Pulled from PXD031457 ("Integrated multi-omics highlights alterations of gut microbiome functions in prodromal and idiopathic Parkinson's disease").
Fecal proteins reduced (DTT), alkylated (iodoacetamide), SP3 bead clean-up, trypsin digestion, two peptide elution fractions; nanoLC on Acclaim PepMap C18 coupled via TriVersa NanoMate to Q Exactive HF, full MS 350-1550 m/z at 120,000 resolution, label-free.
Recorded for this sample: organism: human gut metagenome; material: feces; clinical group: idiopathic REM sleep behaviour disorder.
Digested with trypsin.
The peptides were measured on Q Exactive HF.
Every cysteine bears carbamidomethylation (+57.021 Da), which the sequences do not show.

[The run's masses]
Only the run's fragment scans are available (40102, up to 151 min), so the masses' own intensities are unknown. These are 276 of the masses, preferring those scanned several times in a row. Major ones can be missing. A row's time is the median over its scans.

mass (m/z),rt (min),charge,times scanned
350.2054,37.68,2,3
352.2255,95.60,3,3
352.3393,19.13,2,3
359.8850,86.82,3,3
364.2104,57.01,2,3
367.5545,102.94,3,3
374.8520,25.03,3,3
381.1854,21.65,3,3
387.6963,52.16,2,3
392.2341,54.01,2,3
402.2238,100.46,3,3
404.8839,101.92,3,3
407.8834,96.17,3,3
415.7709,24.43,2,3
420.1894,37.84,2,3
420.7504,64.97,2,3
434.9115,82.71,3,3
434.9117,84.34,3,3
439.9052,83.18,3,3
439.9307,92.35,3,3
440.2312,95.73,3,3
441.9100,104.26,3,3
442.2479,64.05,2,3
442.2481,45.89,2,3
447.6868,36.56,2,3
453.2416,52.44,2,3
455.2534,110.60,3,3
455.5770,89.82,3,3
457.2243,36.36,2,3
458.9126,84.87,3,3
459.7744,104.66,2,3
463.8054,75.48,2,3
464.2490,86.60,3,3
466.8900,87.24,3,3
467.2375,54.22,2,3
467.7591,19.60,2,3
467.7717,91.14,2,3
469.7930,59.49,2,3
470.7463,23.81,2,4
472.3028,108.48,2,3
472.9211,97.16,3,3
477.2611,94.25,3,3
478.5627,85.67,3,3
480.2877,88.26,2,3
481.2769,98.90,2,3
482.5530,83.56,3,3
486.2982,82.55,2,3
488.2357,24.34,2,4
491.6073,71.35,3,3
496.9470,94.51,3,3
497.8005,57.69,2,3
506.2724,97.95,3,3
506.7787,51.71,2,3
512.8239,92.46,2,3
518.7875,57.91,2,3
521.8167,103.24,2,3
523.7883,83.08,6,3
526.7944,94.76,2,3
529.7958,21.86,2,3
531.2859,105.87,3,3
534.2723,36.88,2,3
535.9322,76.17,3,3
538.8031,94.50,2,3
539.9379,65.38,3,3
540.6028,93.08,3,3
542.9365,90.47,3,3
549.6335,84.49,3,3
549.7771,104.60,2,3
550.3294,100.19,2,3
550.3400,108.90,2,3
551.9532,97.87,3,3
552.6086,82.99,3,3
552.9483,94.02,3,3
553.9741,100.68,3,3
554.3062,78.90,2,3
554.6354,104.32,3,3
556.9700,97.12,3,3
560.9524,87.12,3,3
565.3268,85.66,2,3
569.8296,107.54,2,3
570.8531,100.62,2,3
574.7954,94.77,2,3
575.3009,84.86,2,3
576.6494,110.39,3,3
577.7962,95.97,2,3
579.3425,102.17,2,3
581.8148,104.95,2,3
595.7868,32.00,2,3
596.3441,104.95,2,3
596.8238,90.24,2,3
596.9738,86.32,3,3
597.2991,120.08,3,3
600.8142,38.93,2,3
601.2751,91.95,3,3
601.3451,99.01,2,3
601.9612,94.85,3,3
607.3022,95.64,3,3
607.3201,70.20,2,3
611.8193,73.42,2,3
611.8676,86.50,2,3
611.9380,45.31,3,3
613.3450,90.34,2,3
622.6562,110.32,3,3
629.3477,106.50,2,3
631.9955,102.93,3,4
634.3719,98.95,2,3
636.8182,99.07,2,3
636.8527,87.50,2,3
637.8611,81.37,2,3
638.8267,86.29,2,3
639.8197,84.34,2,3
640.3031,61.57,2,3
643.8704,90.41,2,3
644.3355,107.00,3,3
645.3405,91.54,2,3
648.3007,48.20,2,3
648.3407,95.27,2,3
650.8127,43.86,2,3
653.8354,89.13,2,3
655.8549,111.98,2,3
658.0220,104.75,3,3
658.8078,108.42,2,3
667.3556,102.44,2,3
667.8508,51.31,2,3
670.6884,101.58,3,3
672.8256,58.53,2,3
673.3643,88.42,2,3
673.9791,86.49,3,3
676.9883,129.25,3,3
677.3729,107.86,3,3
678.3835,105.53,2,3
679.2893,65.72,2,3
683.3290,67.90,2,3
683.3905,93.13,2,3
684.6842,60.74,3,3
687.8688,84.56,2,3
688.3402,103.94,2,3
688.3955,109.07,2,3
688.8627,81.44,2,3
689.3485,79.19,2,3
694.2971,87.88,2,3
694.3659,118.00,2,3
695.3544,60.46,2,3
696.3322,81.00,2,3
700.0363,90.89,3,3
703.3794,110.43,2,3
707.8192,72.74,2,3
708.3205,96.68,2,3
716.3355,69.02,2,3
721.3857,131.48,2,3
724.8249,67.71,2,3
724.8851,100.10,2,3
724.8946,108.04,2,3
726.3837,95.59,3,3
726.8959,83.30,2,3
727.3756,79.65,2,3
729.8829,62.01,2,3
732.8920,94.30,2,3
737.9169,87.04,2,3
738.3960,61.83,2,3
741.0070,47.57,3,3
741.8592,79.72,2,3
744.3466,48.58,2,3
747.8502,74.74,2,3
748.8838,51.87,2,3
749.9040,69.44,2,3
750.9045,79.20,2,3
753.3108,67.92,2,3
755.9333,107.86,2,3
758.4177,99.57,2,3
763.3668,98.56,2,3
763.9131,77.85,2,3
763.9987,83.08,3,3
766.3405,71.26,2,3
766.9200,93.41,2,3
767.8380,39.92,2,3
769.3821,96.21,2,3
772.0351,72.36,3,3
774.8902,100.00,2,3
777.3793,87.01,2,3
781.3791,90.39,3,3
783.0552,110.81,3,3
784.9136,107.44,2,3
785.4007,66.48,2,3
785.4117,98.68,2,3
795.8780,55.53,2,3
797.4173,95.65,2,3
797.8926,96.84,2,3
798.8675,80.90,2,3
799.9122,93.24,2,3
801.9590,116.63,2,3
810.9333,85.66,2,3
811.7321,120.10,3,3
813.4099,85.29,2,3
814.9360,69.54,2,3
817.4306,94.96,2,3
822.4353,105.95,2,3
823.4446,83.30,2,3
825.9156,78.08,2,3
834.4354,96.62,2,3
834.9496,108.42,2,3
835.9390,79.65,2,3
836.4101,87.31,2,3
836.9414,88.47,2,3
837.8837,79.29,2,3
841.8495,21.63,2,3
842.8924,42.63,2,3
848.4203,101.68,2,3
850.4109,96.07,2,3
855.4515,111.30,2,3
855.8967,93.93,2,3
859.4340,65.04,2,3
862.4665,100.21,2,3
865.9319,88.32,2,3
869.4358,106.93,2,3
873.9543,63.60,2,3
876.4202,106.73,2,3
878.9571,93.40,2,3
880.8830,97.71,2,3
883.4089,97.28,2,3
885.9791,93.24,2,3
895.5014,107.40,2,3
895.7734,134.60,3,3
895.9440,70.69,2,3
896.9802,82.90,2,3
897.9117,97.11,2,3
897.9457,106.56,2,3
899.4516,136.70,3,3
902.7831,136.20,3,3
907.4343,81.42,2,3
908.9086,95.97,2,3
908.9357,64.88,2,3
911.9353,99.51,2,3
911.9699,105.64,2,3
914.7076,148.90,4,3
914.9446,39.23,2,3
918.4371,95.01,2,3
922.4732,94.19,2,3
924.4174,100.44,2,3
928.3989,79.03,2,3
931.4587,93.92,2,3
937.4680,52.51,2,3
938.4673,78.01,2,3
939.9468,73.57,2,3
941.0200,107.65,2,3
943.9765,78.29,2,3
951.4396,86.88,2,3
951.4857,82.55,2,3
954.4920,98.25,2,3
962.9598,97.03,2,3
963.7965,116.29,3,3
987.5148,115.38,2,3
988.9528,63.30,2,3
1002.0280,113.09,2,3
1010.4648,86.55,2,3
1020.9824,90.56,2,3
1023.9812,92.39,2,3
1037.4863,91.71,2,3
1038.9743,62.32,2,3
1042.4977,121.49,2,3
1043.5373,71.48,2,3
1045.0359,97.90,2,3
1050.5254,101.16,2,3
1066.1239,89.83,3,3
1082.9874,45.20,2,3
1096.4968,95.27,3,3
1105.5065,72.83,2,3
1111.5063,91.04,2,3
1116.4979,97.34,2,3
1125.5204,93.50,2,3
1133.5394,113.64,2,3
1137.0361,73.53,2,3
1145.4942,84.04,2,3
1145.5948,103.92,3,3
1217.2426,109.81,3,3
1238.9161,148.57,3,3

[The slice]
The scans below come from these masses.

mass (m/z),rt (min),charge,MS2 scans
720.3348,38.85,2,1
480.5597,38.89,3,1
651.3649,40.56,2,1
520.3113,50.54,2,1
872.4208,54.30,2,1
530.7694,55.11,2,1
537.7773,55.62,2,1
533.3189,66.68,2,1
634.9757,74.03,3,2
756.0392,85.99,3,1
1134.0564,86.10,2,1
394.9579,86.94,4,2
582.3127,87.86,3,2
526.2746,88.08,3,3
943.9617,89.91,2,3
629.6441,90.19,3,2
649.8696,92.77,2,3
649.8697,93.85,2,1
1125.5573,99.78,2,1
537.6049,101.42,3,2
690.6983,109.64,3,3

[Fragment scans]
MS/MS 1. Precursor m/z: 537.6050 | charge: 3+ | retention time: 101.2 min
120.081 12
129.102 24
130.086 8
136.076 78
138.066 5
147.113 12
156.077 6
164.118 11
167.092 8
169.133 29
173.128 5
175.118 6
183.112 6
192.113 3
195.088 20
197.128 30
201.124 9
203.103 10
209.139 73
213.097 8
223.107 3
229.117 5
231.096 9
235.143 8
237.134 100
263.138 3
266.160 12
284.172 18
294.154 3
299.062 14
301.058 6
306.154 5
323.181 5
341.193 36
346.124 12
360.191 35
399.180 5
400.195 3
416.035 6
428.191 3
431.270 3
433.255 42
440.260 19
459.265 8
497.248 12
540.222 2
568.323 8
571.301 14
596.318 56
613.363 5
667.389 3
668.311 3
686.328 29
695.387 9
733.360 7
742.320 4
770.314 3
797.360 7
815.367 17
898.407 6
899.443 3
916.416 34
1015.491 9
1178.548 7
Candidate: HVPVYVTEDMVGHK (0.99)
Labelled peaks:
237.134: b2
136.076: immonium Y
209.139: a2
596.318: b5
433.255: b4
341.193: y3
360.191: int PVY
916.416: y8
197.128: int VP
169.133: int VP-CO
686.328: y6
129.102: y1-H2O
195.088: int GH
440.260: y4
284.172: y2
815.367: y7
571.301: y5
266.160: y2-H2O
346.124: int TED
147.113: y1
203.103: int TE-CO
1015.491: y9
201.124: int VT
695.387: b6
231.096: int TE
167.092: int GH-CO
568.323: a5
130.086: y1-NH3
235.143: int VY-CO
797.360: y7-H2O
1178.548: y10
898.407: y8-H2O
183.112: int VT-H2O
323.181: y3-H2O
173.128: int VT-CO
399.180: y7-H2O^2
668.311: y6-H2O
263.138: int VY
294.154: int VGH
667.389: a6

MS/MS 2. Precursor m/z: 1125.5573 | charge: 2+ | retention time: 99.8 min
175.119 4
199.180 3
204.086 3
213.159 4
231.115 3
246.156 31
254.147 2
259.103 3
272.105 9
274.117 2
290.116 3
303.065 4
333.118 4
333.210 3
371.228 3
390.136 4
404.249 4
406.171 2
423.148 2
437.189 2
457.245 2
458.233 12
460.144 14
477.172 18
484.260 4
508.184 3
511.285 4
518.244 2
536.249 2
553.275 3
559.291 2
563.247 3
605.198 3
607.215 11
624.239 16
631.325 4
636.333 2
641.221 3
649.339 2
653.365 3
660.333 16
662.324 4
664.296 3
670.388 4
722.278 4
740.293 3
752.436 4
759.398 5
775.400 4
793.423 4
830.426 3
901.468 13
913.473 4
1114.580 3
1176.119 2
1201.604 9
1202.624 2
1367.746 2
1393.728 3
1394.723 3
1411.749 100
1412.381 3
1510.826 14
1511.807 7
Candidate: VDSYGSMVPISNVAAVTTPDAR (0.99)
Labelled peaks:
1411.749: y14
246.156: y2
660.333: y6
1510.826: y15
901.468: y9
458.233: y4
1201.604: y12
759.398: y7
722.278: b7-H2O
175.119: y1
511.285: int PISNV
1114.580: y11
1394.723: y14-NH3
1393.728: y14-H2O
231.115: int MV
830.426: y8
740.293: b7
423.148: int DSYG
559.291: y5
649.339: y13-NH3^2

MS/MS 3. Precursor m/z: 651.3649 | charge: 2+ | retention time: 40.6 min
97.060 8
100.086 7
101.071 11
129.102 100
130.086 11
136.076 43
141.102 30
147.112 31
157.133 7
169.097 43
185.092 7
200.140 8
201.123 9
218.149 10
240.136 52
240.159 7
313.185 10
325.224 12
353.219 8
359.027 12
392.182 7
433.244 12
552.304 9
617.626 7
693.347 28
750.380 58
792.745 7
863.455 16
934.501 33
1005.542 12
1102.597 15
Candidate: KAPAAIGPYSQAK (0.99)
Labelled peaks:
129.102: y1-H2O
750.380: y7
240.136: int APA
169.097: int AP
136.076: immonium Y
934.501: y9
147.112: y1
141.102: int AP-CO
693.347: y6
863.455: y8
1102.597: y11
433.244: y4
1005.542: y10
101.071: immonium Q
130.086: y1-NH3
218.149: y2
313.185: int AAIG
201.123: y2-NH3
353.219: int PAAI
200.140: b2

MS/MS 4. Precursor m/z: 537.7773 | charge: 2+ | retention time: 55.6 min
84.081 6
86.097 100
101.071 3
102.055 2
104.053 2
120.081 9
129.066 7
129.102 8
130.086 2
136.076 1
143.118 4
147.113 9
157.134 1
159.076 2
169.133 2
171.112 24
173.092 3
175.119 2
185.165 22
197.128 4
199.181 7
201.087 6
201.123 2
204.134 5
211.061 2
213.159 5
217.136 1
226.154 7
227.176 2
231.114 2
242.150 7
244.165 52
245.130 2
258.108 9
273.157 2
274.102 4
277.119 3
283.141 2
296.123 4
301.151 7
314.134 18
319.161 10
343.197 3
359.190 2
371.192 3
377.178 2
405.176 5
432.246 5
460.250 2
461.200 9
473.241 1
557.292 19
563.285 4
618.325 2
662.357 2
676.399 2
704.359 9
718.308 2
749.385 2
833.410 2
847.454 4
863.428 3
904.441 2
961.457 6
Candidate: unassigned

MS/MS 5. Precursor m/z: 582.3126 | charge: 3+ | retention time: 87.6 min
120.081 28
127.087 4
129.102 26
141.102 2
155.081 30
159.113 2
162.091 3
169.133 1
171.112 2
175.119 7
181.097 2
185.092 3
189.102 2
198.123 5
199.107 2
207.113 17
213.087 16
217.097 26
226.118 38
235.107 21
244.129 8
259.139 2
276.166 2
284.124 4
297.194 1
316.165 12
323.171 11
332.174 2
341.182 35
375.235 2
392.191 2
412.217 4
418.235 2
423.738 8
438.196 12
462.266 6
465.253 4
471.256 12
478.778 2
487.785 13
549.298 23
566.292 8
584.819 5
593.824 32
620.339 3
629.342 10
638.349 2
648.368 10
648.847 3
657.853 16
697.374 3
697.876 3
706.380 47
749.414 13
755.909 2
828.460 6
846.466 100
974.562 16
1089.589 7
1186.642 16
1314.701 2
Candidate: unknown

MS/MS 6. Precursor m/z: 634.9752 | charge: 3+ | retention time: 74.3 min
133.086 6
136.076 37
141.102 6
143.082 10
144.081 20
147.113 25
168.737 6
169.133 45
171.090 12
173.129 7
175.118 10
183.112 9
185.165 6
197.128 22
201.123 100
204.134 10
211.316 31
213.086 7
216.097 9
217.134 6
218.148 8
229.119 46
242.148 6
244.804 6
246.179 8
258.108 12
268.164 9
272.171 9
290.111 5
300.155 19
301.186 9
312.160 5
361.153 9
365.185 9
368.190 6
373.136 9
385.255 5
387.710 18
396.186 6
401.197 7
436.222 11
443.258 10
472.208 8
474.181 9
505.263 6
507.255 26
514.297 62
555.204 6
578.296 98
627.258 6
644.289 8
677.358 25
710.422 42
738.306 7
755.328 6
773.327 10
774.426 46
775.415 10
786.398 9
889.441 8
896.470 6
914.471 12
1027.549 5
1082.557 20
Candidate: DLATNEEVAADPVAAAM[Oxidation]AK (0.99)
Labelled peaks:
201.123: a2
578.296: y6
514.297: y6-CH4SO
229.119: b2
774.426: y8
169.133: int PV-CO
710.422: y8-CH4SO
507.255: y5
677.358: y7
147.113: y1
197.128: int PV
300.155: b3
387.710: y8^2
258.108: int AAD
436.222: y4
443.258: y5-CH4SO
773.327: b7
143.082: int AA
365.185: y3
373.136: int NEE
216.097: int TN
268.164: int PVA
301.186: y3-CH4SO
361.153: int AAAM[Oxidation]
474.181: int TNEE
644.289: b6
889.441: y9
218.148: y2
401.197: b4
213.086: int DP
242.148: int VAA
627.258: b6-NH3
755.328: b7-H2O

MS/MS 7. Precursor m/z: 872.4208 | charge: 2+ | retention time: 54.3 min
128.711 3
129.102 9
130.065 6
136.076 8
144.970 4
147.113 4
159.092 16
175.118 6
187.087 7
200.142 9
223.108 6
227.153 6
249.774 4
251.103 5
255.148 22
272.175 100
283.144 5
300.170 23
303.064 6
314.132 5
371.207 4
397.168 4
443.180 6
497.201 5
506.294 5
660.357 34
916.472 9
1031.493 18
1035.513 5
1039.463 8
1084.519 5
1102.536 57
Candidate: unknown

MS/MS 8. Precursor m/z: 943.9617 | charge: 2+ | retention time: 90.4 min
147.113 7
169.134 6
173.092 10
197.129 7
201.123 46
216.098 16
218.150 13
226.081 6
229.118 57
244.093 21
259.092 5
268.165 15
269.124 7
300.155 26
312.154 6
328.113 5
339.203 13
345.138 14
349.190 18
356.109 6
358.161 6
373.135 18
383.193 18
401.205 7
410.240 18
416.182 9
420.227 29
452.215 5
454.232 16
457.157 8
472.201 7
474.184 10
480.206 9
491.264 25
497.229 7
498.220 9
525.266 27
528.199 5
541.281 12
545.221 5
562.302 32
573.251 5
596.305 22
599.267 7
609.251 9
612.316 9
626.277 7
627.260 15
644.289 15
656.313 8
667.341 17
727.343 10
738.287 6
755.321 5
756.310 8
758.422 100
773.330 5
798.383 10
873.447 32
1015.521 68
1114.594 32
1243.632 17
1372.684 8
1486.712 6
Against scan 6, the neutral mass is about 15.99 Da lighter. The peaks in common include scan 6's b2, b3, b4, b6, b7, y1 and y2. Moved by the same mass: that scan's y3 to 349.190, y4 to 420.227, y5 to 491.264, y6 to 562.302, y8 to 758.422.
Candidate: DLATNEEVAADPVAAAMAK (0.99)
Labelled peaks:
758.422: y8
1015.521: y11
229.118: b2
201.123: a2
562.302: y6
873.447: y9
1114.594: y12
420.227: y4
300.155: b3
491.264: y5
244.093: int NE
410.240: int PVAAA
349.190: y3
383.193: b4-H2O
373.135: int NEE
1243.632: y13
216.098: int TN
644.289: b6
627.260: b6-NH3
268.165: int PVA
345.138: int TNE
339.203: int PVAA
218.150: y2
541.281: int PVAAAM
474.184: int TNEE
173.092: int AT
498.220: b5-NH3
756.310: b7-NH3
1372.684: y14
401.205: b4
147.113: y1
626.277: b6-H2O
197.129: int PV
472.201: int NEEV
312.154: int DPV
358.161: int EEV
1486.712: y15
169.134: int PV-CO
226.081: int NE-H2O
773.330: b7
259.092: int EE
755.321: b7-H2O

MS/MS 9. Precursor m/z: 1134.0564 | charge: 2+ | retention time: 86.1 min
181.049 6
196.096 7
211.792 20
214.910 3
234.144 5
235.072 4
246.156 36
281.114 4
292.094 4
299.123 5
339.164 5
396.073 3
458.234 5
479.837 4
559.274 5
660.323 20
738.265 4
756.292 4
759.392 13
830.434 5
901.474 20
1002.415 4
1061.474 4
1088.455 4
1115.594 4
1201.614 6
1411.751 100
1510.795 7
Candidate: VDSYGSM[Oxidation]VPISNVAAVTTPDAR with an M+1 precursor (0.90)
Labelled peaks:
1411.751: y14
246.156: y2
901.474: y9
660.323: y6
759.392: y7
1510.795: y15
1201.614: y12
559.274: y5
458.234: y4
830.434: y8
235.072: int SM[Oxidation]
756.292: b7
738.265: b7-H2O
292.094: int GSM[Oxidation]

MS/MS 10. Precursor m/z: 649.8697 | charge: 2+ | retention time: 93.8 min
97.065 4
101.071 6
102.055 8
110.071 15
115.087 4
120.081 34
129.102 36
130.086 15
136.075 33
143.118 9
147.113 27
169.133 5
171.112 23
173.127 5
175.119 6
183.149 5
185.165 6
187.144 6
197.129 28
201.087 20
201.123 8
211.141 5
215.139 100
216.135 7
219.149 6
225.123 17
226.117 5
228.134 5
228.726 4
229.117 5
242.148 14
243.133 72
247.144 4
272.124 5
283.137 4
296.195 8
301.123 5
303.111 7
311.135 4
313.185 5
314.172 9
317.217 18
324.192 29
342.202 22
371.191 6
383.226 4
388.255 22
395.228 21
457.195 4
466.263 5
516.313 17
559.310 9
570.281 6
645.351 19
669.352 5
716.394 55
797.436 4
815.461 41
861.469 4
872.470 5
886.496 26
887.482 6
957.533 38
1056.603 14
Candidate: ELVAAVAEQAGLK (0.99)
Labelled peaks:
215.139: a2
243.133: b2
716.394: y7
815.461: y8
957.533: y10
129.102: y1-H2O
324.192: b3-H2O
147.113: y1
886.496: y9
171.112: int VA
342.202: b3
388.255: y4
395.228: b4-H2O
201.087: int AE
645.351: y6
317.217: y3
225.123: b2-H2O
516.313: y5
130.086: y1-NH3
242.148: int VAA
1056.603: y11
143.118: int VA-CO
102.055: a1
371.191: int AVAE
101.071: immonium Q
313.185: int AAVA
466.263: b5-H2O

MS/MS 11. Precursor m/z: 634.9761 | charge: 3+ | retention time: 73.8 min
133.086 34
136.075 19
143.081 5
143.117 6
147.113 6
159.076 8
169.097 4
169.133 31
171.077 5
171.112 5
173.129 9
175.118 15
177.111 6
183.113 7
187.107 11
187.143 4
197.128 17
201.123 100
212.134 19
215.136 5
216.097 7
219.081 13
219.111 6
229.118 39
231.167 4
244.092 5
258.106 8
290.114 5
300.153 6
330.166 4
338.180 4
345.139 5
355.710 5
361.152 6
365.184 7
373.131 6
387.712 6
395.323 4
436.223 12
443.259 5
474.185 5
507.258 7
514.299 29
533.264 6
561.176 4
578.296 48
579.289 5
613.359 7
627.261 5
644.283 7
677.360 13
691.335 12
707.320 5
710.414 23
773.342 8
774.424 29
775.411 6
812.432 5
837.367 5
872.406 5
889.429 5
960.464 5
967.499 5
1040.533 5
Same precursor as scan 6. Recurring here: scan 6's y3, y4, y5, y6, y7, y8, y8^2 and y9.
Candidate: DLATNEEVAADPVAAAM[Oxidation]AK (0.99)
Labelled peaks:
201.123: a2
578.296: y6
229.118: b2
169.133: int PV-CO
514.299: y6-CH4SO
774.424: y8
710.414: y8-CH4SO
197.128: int PV
677.360: y7
219.081: int AM[Oxidation]
436.223: y4
773.342: b7
258.106: int AAD
365.184: y3
216.097: int TN
507.258: y5
644.283: b6
147.113: y1
387.712: y8^2
361.152: int AAAM[Oxidation]
300.153: b3
143.117: int VA-CO
345.139: int TNE
443.259: y5-CH4SO
355.710: y8-CH4SO^2
872.406: b8
143.081: int AA
960.464: y10
889.429: y9
474.185: int TNEE
290.114: int AAM[Oxidation]
627.261: b6-NH3
171.112: int VA
244.092: int NE

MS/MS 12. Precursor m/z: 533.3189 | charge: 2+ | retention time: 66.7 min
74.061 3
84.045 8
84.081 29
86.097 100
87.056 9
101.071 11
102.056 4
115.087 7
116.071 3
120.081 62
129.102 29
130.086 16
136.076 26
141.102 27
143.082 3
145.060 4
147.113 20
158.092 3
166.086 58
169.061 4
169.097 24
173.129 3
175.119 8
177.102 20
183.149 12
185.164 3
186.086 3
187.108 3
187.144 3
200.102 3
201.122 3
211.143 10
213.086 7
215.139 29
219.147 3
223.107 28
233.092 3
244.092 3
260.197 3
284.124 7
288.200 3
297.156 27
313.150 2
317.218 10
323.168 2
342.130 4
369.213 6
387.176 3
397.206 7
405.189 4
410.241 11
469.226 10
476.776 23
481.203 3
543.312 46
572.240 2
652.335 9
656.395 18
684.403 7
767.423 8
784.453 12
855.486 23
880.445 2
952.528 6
Candidate: IPAQLPEGIK (0.99)
Labelled peaks:
86.097: immonium L/I
543.312: y5
129.102: y1-H2O
84.081: immonium K-NH3
297.156: int PAQ
855.486: y8
476.776: y9^2
147.113: y1
656.395: y6
130.086: y1-NH3
183.149: a2
784.453: y7
101.071: immonium Q
410.241: b4
211.143: b2
317.218: y3
84.045: immonium E-H2O
767.423: y7-NH3
397.206: int LPEG
284.124: int PEG
102.056: immonium E
260.197: y2

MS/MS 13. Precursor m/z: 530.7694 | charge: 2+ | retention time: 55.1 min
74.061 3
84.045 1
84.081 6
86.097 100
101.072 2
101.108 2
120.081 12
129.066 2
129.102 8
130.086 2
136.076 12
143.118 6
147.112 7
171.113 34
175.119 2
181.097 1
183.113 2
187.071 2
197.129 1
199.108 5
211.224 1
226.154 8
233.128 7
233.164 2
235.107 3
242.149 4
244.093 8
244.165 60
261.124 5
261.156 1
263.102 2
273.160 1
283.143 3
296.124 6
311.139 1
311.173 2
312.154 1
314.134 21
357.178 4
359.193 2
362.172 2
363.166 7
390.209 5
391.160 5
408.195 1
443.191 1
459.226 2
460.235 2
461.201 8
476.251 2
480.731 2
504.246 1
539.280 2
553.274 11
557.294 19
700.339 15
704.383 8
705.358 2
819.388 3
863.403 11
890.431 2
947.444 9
Candidate: IGADFPTDPK (0.99)
Labelled peaks:
86.097: immonium L/I
244.165: y2
171.113: b2
314.134: int PTD
557.294: y5
120.081: immonium F
947.444: y9
244.093: int GAD
129.102: y1-H2O
226.154: y2-H2O
461.201: int DFPT
147.112: y1
84.081: immonium K-NH3
143.118: a2
296.124: int PTD-H2O
391.160: int GADF
199.108: int PT
357.178: b4
242.149: b3
819.388: y7
235.107: int DF-CO
74.061: immonium T
129.066: int GA
890.431: y8
460.235: y4
539.280: y5-H2O
101.108: immonium K
359.193: y3
476.251: a5
130.086: y1-NH3
187.071: int AD
263.102: int DF
101.072: int GA-CO
181.097: int PT-H2O
504.246: b5

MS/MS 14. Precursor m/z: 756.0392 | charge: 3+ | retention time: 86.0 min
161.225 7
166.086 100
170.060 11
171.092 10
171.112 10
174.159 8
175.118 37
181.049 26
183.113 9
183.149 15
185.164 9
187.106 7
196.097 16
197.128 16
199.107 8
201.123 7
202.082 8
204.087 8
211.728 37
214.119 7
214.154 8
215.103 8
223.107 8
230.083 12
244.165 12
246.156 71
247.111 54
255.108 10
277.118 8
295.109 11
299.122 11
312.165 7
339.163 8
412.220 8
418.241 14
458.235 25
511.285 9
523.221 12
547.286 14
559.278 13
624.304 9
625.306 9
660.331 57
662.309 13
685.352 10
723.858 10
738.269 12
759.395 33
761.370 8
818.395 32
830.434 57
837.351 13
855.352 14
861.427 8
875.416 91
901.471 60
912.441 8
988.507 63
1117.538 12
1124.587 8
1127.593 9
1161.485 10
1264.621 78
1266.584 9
Against scan 2, the neutral mass is about 16.00 Da heavier. Recurring here: that scan's y1, y2, y4, y5, y6, y7, y8 and y9.
Candidate: VDSYGSM[Oxidation]VPISNVAAVTTPDAR (0.99)
Labelled peaks:
246.156: y2
901.471: y9
660.331: y6
830.434: y8
175.118: y1
759.395: y7
458.235: y4
855.352: b8
559.278: y5
837.351: b8-H2O
738.269: b7-H2O
511.285: int PISNV
215.103: b2
412.220: int PISN
187.106: a2

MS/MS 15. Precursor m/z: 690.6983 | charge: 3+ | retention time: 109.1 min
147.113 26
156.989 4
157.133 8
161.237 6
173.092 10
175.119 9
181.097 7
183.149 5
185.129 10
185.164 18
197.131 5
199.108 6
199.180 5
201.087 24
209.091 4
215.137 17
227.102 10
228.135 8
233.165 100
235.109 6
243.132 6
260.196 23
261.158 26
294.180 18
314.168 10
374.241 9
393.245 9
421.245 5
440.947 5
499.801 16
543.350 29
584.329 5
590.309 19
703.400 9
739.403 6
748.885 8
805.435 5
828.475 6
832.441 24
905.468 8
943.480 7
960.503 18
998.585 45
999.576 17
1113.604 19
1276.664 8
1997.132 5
Candidate: FIAEIGYYDPTKEPSVIK (0.99)
Labelled peaks:
233.165: a2
998.585: y9
543.350: y5
261.158: b2
147.113: y1
201.087: int AE
260.196: y2
1113.604: y10
215.137: y4-NH3^2
499.801: y9^2
173.092: int AE-CO
314.168: int IAE
185.129: int IA
227.102: int EP
1276.664: y11
748.885: y13^2
157.133: int IA-CO
905.468: y16^2
181.097: int PT-H2O
243.132: int EI
199.108: int PT
805.435: y14^2
209.091: int EP-H2O

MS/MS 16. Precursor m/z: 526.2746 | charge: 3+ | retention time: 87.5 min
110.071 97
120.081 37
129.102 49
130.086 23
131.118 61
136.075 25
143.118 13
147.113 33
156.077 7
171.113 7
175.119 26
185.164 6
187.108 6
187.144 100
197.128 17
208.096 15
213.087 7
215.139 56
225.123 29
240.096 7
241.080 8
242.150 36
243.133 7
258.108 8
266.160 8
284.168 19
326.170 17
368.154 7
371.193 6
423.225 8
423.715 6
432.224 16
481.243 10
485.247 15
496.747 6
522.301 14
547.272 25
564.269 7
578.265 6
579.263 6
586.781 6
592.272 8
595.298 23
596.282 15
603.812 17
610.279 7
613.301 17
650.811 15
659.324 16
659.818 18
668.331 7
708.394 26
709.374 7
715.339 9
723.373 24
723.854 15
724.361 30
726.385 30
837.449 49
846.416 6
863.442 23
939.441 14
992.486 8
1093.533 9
Candidate: IQELTEHLQSNHK (0.99)
Labelled peaks:
187.144: int LT-CO
110.071: immonium H
215.139: int LT
129.102: y1-H2O
242.150: b2
147.113: y1
726.385: y6
225.123: b2-NH3
547.272: y9^2
130.086: y1-NH3
863.442: y7
595.298: y5-H2O
284.168: y2
659.818: y11-NH3^2
197.128: int LT-H2O
613.301: y5
603.812: y10^2
432.224: y7^2
659.324: y11-H2O^2
596.282: y5-NH3
485.247: y4
723.854: y12-NH3^2
1093.533: y9
258.108: int QE
423.225: y7-H2O^2
992.486: y8
266.160: y2-H2O
668.331: y11^2
368.154: int TEH
243.133: int EL
240.096: int QE-H2O
423.715: y7-NH3^2
846.416: y7-NH3
496.747: y8^2
371.193: b3

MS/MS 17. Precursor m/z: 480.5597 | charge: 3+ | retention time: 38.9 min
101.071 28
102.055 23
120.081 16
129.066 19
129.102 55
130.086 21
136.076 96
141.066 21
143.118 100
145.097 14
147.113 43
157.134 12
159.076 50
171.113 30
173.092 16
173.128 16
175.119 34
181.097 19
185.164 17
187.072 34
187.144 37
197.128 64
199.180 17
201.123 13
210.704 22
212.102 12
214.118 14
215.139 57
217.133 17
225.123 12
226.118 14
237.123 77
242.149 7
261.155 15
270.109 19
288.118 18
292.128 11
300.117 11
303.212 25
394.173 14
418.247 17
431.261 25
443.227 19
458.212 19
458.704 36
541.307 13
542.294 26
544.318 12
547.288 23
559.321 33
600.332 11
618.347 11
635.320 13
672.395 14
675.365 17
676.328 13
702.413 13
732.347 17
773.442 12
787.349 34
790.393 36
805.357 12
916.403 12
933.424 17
Candidate: ELTYQT[Formyl]EEDRK (0.90)
Labelled peaks:
136.076: immonium Y
215.139: a2
129.102: y1-H2O
147.113: y1
458.704: y7-NH3^2
787.349: y6-H2O
101.071: immonium Q
303.212: y2
102.055: a1
547.288: y4
130.086: y1-NH3
458.212: y7-H2O^2
933.424: y7
418.247: y3
676.328: y5
916.403: y7-NH3
805.357: y6
225.123: b2-H2O

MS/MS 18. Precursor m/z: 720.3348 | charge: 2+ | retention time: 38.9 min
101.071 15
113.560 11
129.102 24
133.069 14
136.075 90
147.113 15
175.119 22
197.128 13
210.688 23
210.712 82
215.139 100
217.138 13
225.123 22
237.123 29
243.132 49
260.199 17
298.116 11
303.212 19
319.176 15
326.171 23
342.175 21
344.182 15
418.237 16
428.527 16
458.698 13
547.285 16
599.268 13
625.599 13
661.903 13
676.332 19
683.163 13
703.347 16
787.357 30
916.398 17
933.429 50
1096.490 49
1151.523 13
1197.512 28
Same neutral mass as scan 17, at another charge and at about the same time. Recurring here: scan 17's y1, y2, y3, y4, y5 and y7.
Candidate: ELTYQT[Formyl]EEDRK (0.90)
Labelled peaks:
215.139: a2
136.075: immonium Y
933.429: y7
243.132: b2
1096.490: y8
787.357: y6-H2O
129.102: y1-H2O
326.171: b3-H2O
225.123: b2-H2O
676.332: y5
303.212: y2
916.398: y7-NH3
418.237: y3
547.285: y4
344.182: b3
101.071: immonium Q
147.113: y1
458.698: y7-NH3^2
599.268: y9^2

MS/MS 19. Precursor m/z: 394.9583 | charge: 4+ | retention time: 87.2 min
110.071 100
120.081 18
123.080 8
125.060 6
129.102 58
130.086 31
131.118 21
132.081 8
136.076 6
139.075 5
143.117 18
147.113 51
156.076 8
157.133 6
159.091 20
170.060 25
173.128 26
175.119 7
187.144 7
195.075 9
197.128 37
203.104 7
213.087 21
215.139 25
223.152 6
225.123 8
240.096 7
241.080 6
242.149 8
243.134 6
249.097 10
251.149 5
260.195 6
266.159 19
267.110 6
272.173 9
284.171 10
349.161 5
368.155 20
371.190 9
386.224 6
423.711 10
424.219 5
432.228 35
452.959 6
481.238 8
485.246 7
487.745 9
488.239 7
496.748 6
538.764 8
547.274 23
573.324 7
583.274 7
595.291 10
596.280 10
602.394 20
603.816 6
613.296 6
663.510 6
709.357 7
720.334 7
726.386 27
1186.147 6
The same neutral mass as scan 16, in a different charge state and at about the same time. Shared peaks include scan 16's y2, y4, y5, y6, y7^2, y8^2, y9^2 and y10^2.
Candidate: IQELTEHLQSNHK (0.99)
Labelled peaks:
110.071: immonium H
129.102: y1-H2O
147.113: y1
197.128: int LT-H2O
432.228: y7^2
130.086: y1-NH3
726.386: y6
215.139: int LT
547.274: y9^2
368.155: int TEH
266.159: y2-H2O
249.097: int EH-H2O
596.280: y5-NH3
423.711: y7-NH3^2
284.171: y2
595.291: y5-H2O
371.190: b3
487.745: y8-H2O^2
242.149: b2
538.764: y9-NH3^2
481.238: int LTEH
225.123: b2-NH3
485.246: y4
709.357: y6-NH3
187.144: int LT-CO
488.239: y8-NH3^2
267.110: int EH
496.748: y8^2
603.816: y10^2
243.134: int EL
613.296: y5
251.149: int HL

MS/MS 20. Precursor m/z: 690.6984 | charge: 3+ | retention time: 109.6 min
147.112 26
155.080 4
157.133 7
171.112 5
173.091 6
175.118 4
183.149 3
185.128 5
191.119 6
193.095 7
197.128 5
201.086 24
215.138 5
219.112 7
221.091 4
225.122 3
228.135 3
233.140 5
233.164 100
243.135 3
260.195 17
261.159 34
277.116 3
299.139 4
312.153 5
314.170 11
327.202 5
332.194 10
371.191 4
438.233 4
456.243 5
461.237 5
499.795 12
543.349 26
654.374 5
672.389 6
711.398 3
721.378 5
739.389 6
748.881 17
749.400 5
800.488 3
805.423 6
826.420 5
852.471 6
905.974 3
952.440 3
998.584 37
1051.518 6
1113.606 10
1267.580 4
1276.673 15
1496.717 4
The same precursor as scan 15. Shared peaks include scan 15's y2, y5, y9, y9^2, y10, y11, y13^2 and y14^2.
Candidate: FIAEIGYYDPTKEPSVIK (0.99)
Labelled peaks:
233.164: a2
998.584: y9
261.159: b2
543.349: y5
147.112: y1
201.086: int AE
748.881: y13^2
260.195: y2
1276.673: y11
499.795: y9^2
314.170: int IAE
332.194: b3
1113.606: y10
193.095: int GY-CO
157.133: int IA-CO
805.423: y14^2
173.091: int AE-CO
672.389: y6
461.237: b4
185.128: int IA
215.138: y4-NH3^2
456.243: int PTKE
327.202: int PTK
171.112: int IG
654.374: y6-H2O
221.091: int GY
371.191: int AEIG
225.122: int EI-H2O
800.488: y7
243.135: int EI

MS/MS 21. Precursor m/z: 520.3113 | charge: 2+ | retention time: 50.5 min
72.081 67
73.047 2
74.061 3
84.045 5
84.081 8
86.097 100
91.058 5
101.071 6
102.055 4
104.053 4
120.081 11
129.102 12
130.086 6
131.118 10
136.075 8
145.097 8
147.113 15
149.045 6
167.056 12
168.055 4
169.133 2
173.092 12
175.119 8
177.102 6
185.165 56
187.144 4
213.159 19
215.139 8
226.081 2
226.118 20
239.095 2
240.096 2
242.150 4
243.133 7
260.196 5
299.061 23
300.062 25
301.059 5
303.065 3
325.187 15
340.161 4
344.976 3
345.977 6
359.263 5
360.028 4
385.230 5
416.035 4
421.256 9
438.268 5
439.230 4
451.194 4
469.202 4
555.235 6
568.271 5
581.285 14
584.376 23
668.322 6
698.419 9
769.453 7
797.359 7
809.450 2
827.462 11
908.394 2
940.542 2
Candidate: VLENPQVIK (0.99)
Labelled peaks:
86.097: immonium L/I
72.081: immonium V
185.165: a2
584.376: y5
226.118: int PQ
213.159: b2
325.187: int PQV
147.113: y1
129.102: y1-H2O
827.462: y7
698.419: y6
215.139: int LE-CO
84.081: immonium K-NH3
243.133: int LE
130.086: y1-NH3
101.071: immonium Q
84.045: immonium E-H2O
359.263: y3
438.268: int PQVI
260.196: y2
102.055: immonium E
469.202: int ENPQ
439.230: int NPQV
340.161: int NPQ
809.450: y7-H2O
940.542: y8

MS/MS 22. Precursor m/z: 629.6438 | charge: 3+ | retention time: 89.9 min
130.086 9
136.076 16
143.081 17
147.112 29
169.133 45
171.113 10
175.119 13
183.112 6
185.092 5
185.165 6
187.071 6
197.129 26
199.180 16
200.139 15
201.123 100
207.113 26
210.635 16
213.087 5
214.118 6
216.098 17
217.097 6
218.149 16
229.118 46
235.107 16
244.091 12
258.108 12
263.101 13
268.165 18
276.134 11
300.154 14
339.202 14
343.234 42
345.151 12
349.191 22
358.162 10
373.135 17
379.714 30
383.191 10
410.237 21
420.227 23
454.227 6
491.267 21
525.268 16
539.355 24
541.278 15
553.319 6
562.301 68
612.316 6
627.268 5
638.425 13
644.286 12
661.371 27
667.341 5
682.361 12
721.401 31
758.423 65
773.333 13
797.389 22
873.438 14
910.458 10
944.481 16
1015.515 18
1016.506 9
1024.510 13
Same neutral mass as scan 8, at another charge. Recurring here: that scan's y2, y3, y4, y5, y6, y8, y9 and y11.
Candidate: DLATNEEVAADPVAAAMAK (0.99)
Labelled peaks:
201.123: a2
562.301: y6
758.423: y8
229.118: b2
169.133: int PV-CO
379.714: y8^2
147.112: y1
661.371: y7
197.129: int PV
420.227: y4
349.191: y3
410.237: int PVAAA
491.267: y5
268.165: int PVA
1015.515: y11
143.081: int AA
373.135: int NEE
216.098: int TN
944.481: y10
218.149: y2
200.139: y2-H2O
541.278: int PVAAAM
339.202: int PVAA
873.438: y9
300.154: b3
773.333: b7
244.091: int NE
644.286: b6
258.108: int AAD
358.162: int EEV
383.191: b4-H2O
171.113: int VA
130.086: y1-NH3
214.118: int AAA
187.071: int AD
627.268: b6-NH3
213.087: int DP
185.092: int DP-CO

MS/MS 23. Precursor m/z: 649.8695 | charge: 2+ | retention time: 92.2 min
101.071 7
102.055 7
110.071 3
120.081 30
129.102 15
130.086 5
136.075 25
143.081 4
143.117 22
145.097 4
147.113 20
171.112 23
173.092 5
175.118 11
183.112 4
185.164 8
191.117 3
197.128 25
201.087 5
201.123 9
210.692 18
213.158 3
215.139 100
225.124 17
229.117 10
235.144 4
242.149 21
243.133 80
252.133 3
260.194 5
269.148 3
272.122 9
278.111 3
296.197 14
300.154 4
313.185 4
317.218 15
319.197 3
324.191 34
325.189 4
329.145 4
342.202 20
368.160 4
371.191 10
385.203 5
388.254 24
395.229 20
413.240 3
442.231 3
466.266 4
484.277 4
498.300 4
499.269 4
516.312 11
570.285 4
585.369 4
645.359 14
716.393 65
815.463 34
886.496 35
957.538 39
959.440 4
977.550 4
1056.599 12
Same precursor as scan 10, but 2 min earlier. Shared peaks include scan 10's y4, y5, y6, y7, y8, y9, y10 and y11.
Candidate: ELVAAVAEQAGLK (0.99)
Labelled peaks:
215.139: a2
243.133: b2
716.393: y7
957.538: y10
886.496: y9
324.191: b3-H2O
815.463: y8
388.254: y4
171.112: int VA
143.117: int VA-CO
242.149: int VAA
342.202: b3
395.229: b4-H2O
147.113: y1
225.124: b2-H2O
129.102: y1-H2O
317.218: y3
645.359: y6
1056.599: y11
516.312: y5
371.191: int AVAE
185.164: int LV-CO
102.055: a1
101.071: immonium Q
173.092: int AE-CO
201.087: int AE
260.194: y2
130.086: y1-NH3
329.145: int AEQ
484.277: b5
143.081: int AA
466.266: b5-H2O
300.154: int VAE
313.185: int AAVA
413.240: b4
213.158: int LV

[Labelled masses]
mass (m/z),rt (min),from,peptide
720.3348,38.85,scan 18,ELTYQT[Formyl]EEDRK
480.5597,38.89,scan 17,ELTYQT[Formyl]EEDRK
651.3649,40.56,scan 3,KAPAAIGPYSQAK
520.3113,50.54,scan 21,VLENPQVIK
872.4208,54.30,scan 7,no label
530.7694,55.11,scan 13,IGADFPTDPK
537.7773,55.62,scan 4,no label
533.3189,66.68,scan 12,IPAQLPEGIK
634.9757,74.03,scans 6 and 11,DLATNEEVAADPVAAAM[Oxidation]AK
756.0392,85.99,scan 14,VDSYGSM[Oxidation]VPISNVAAVTTPDAR
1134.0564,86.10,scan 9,VDSYGSM[Oxidation]VPISNVAAVTTPDAR with an M+1 precursor
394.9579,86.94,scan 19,IQELTEHLQSNHK
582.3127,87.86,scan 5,no label
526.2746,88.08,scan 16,IQELTEHLQSNHK
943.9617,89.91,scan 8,DLATNEEVAADPVAAAMAK
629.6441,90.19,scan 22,DLATNEEVAADPVAAAMAK
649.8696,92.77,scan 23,ELVAAVAEQAGLK
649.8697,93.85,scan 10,ELVAAVAEQAGLK
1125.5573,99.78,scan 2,VDSYGSMVPISNVAAVTTPDAR
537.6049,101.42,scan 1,HVPVYVTEDMVGHK
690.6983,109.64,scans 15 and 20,FIAEIGYYDPTKEPSVIK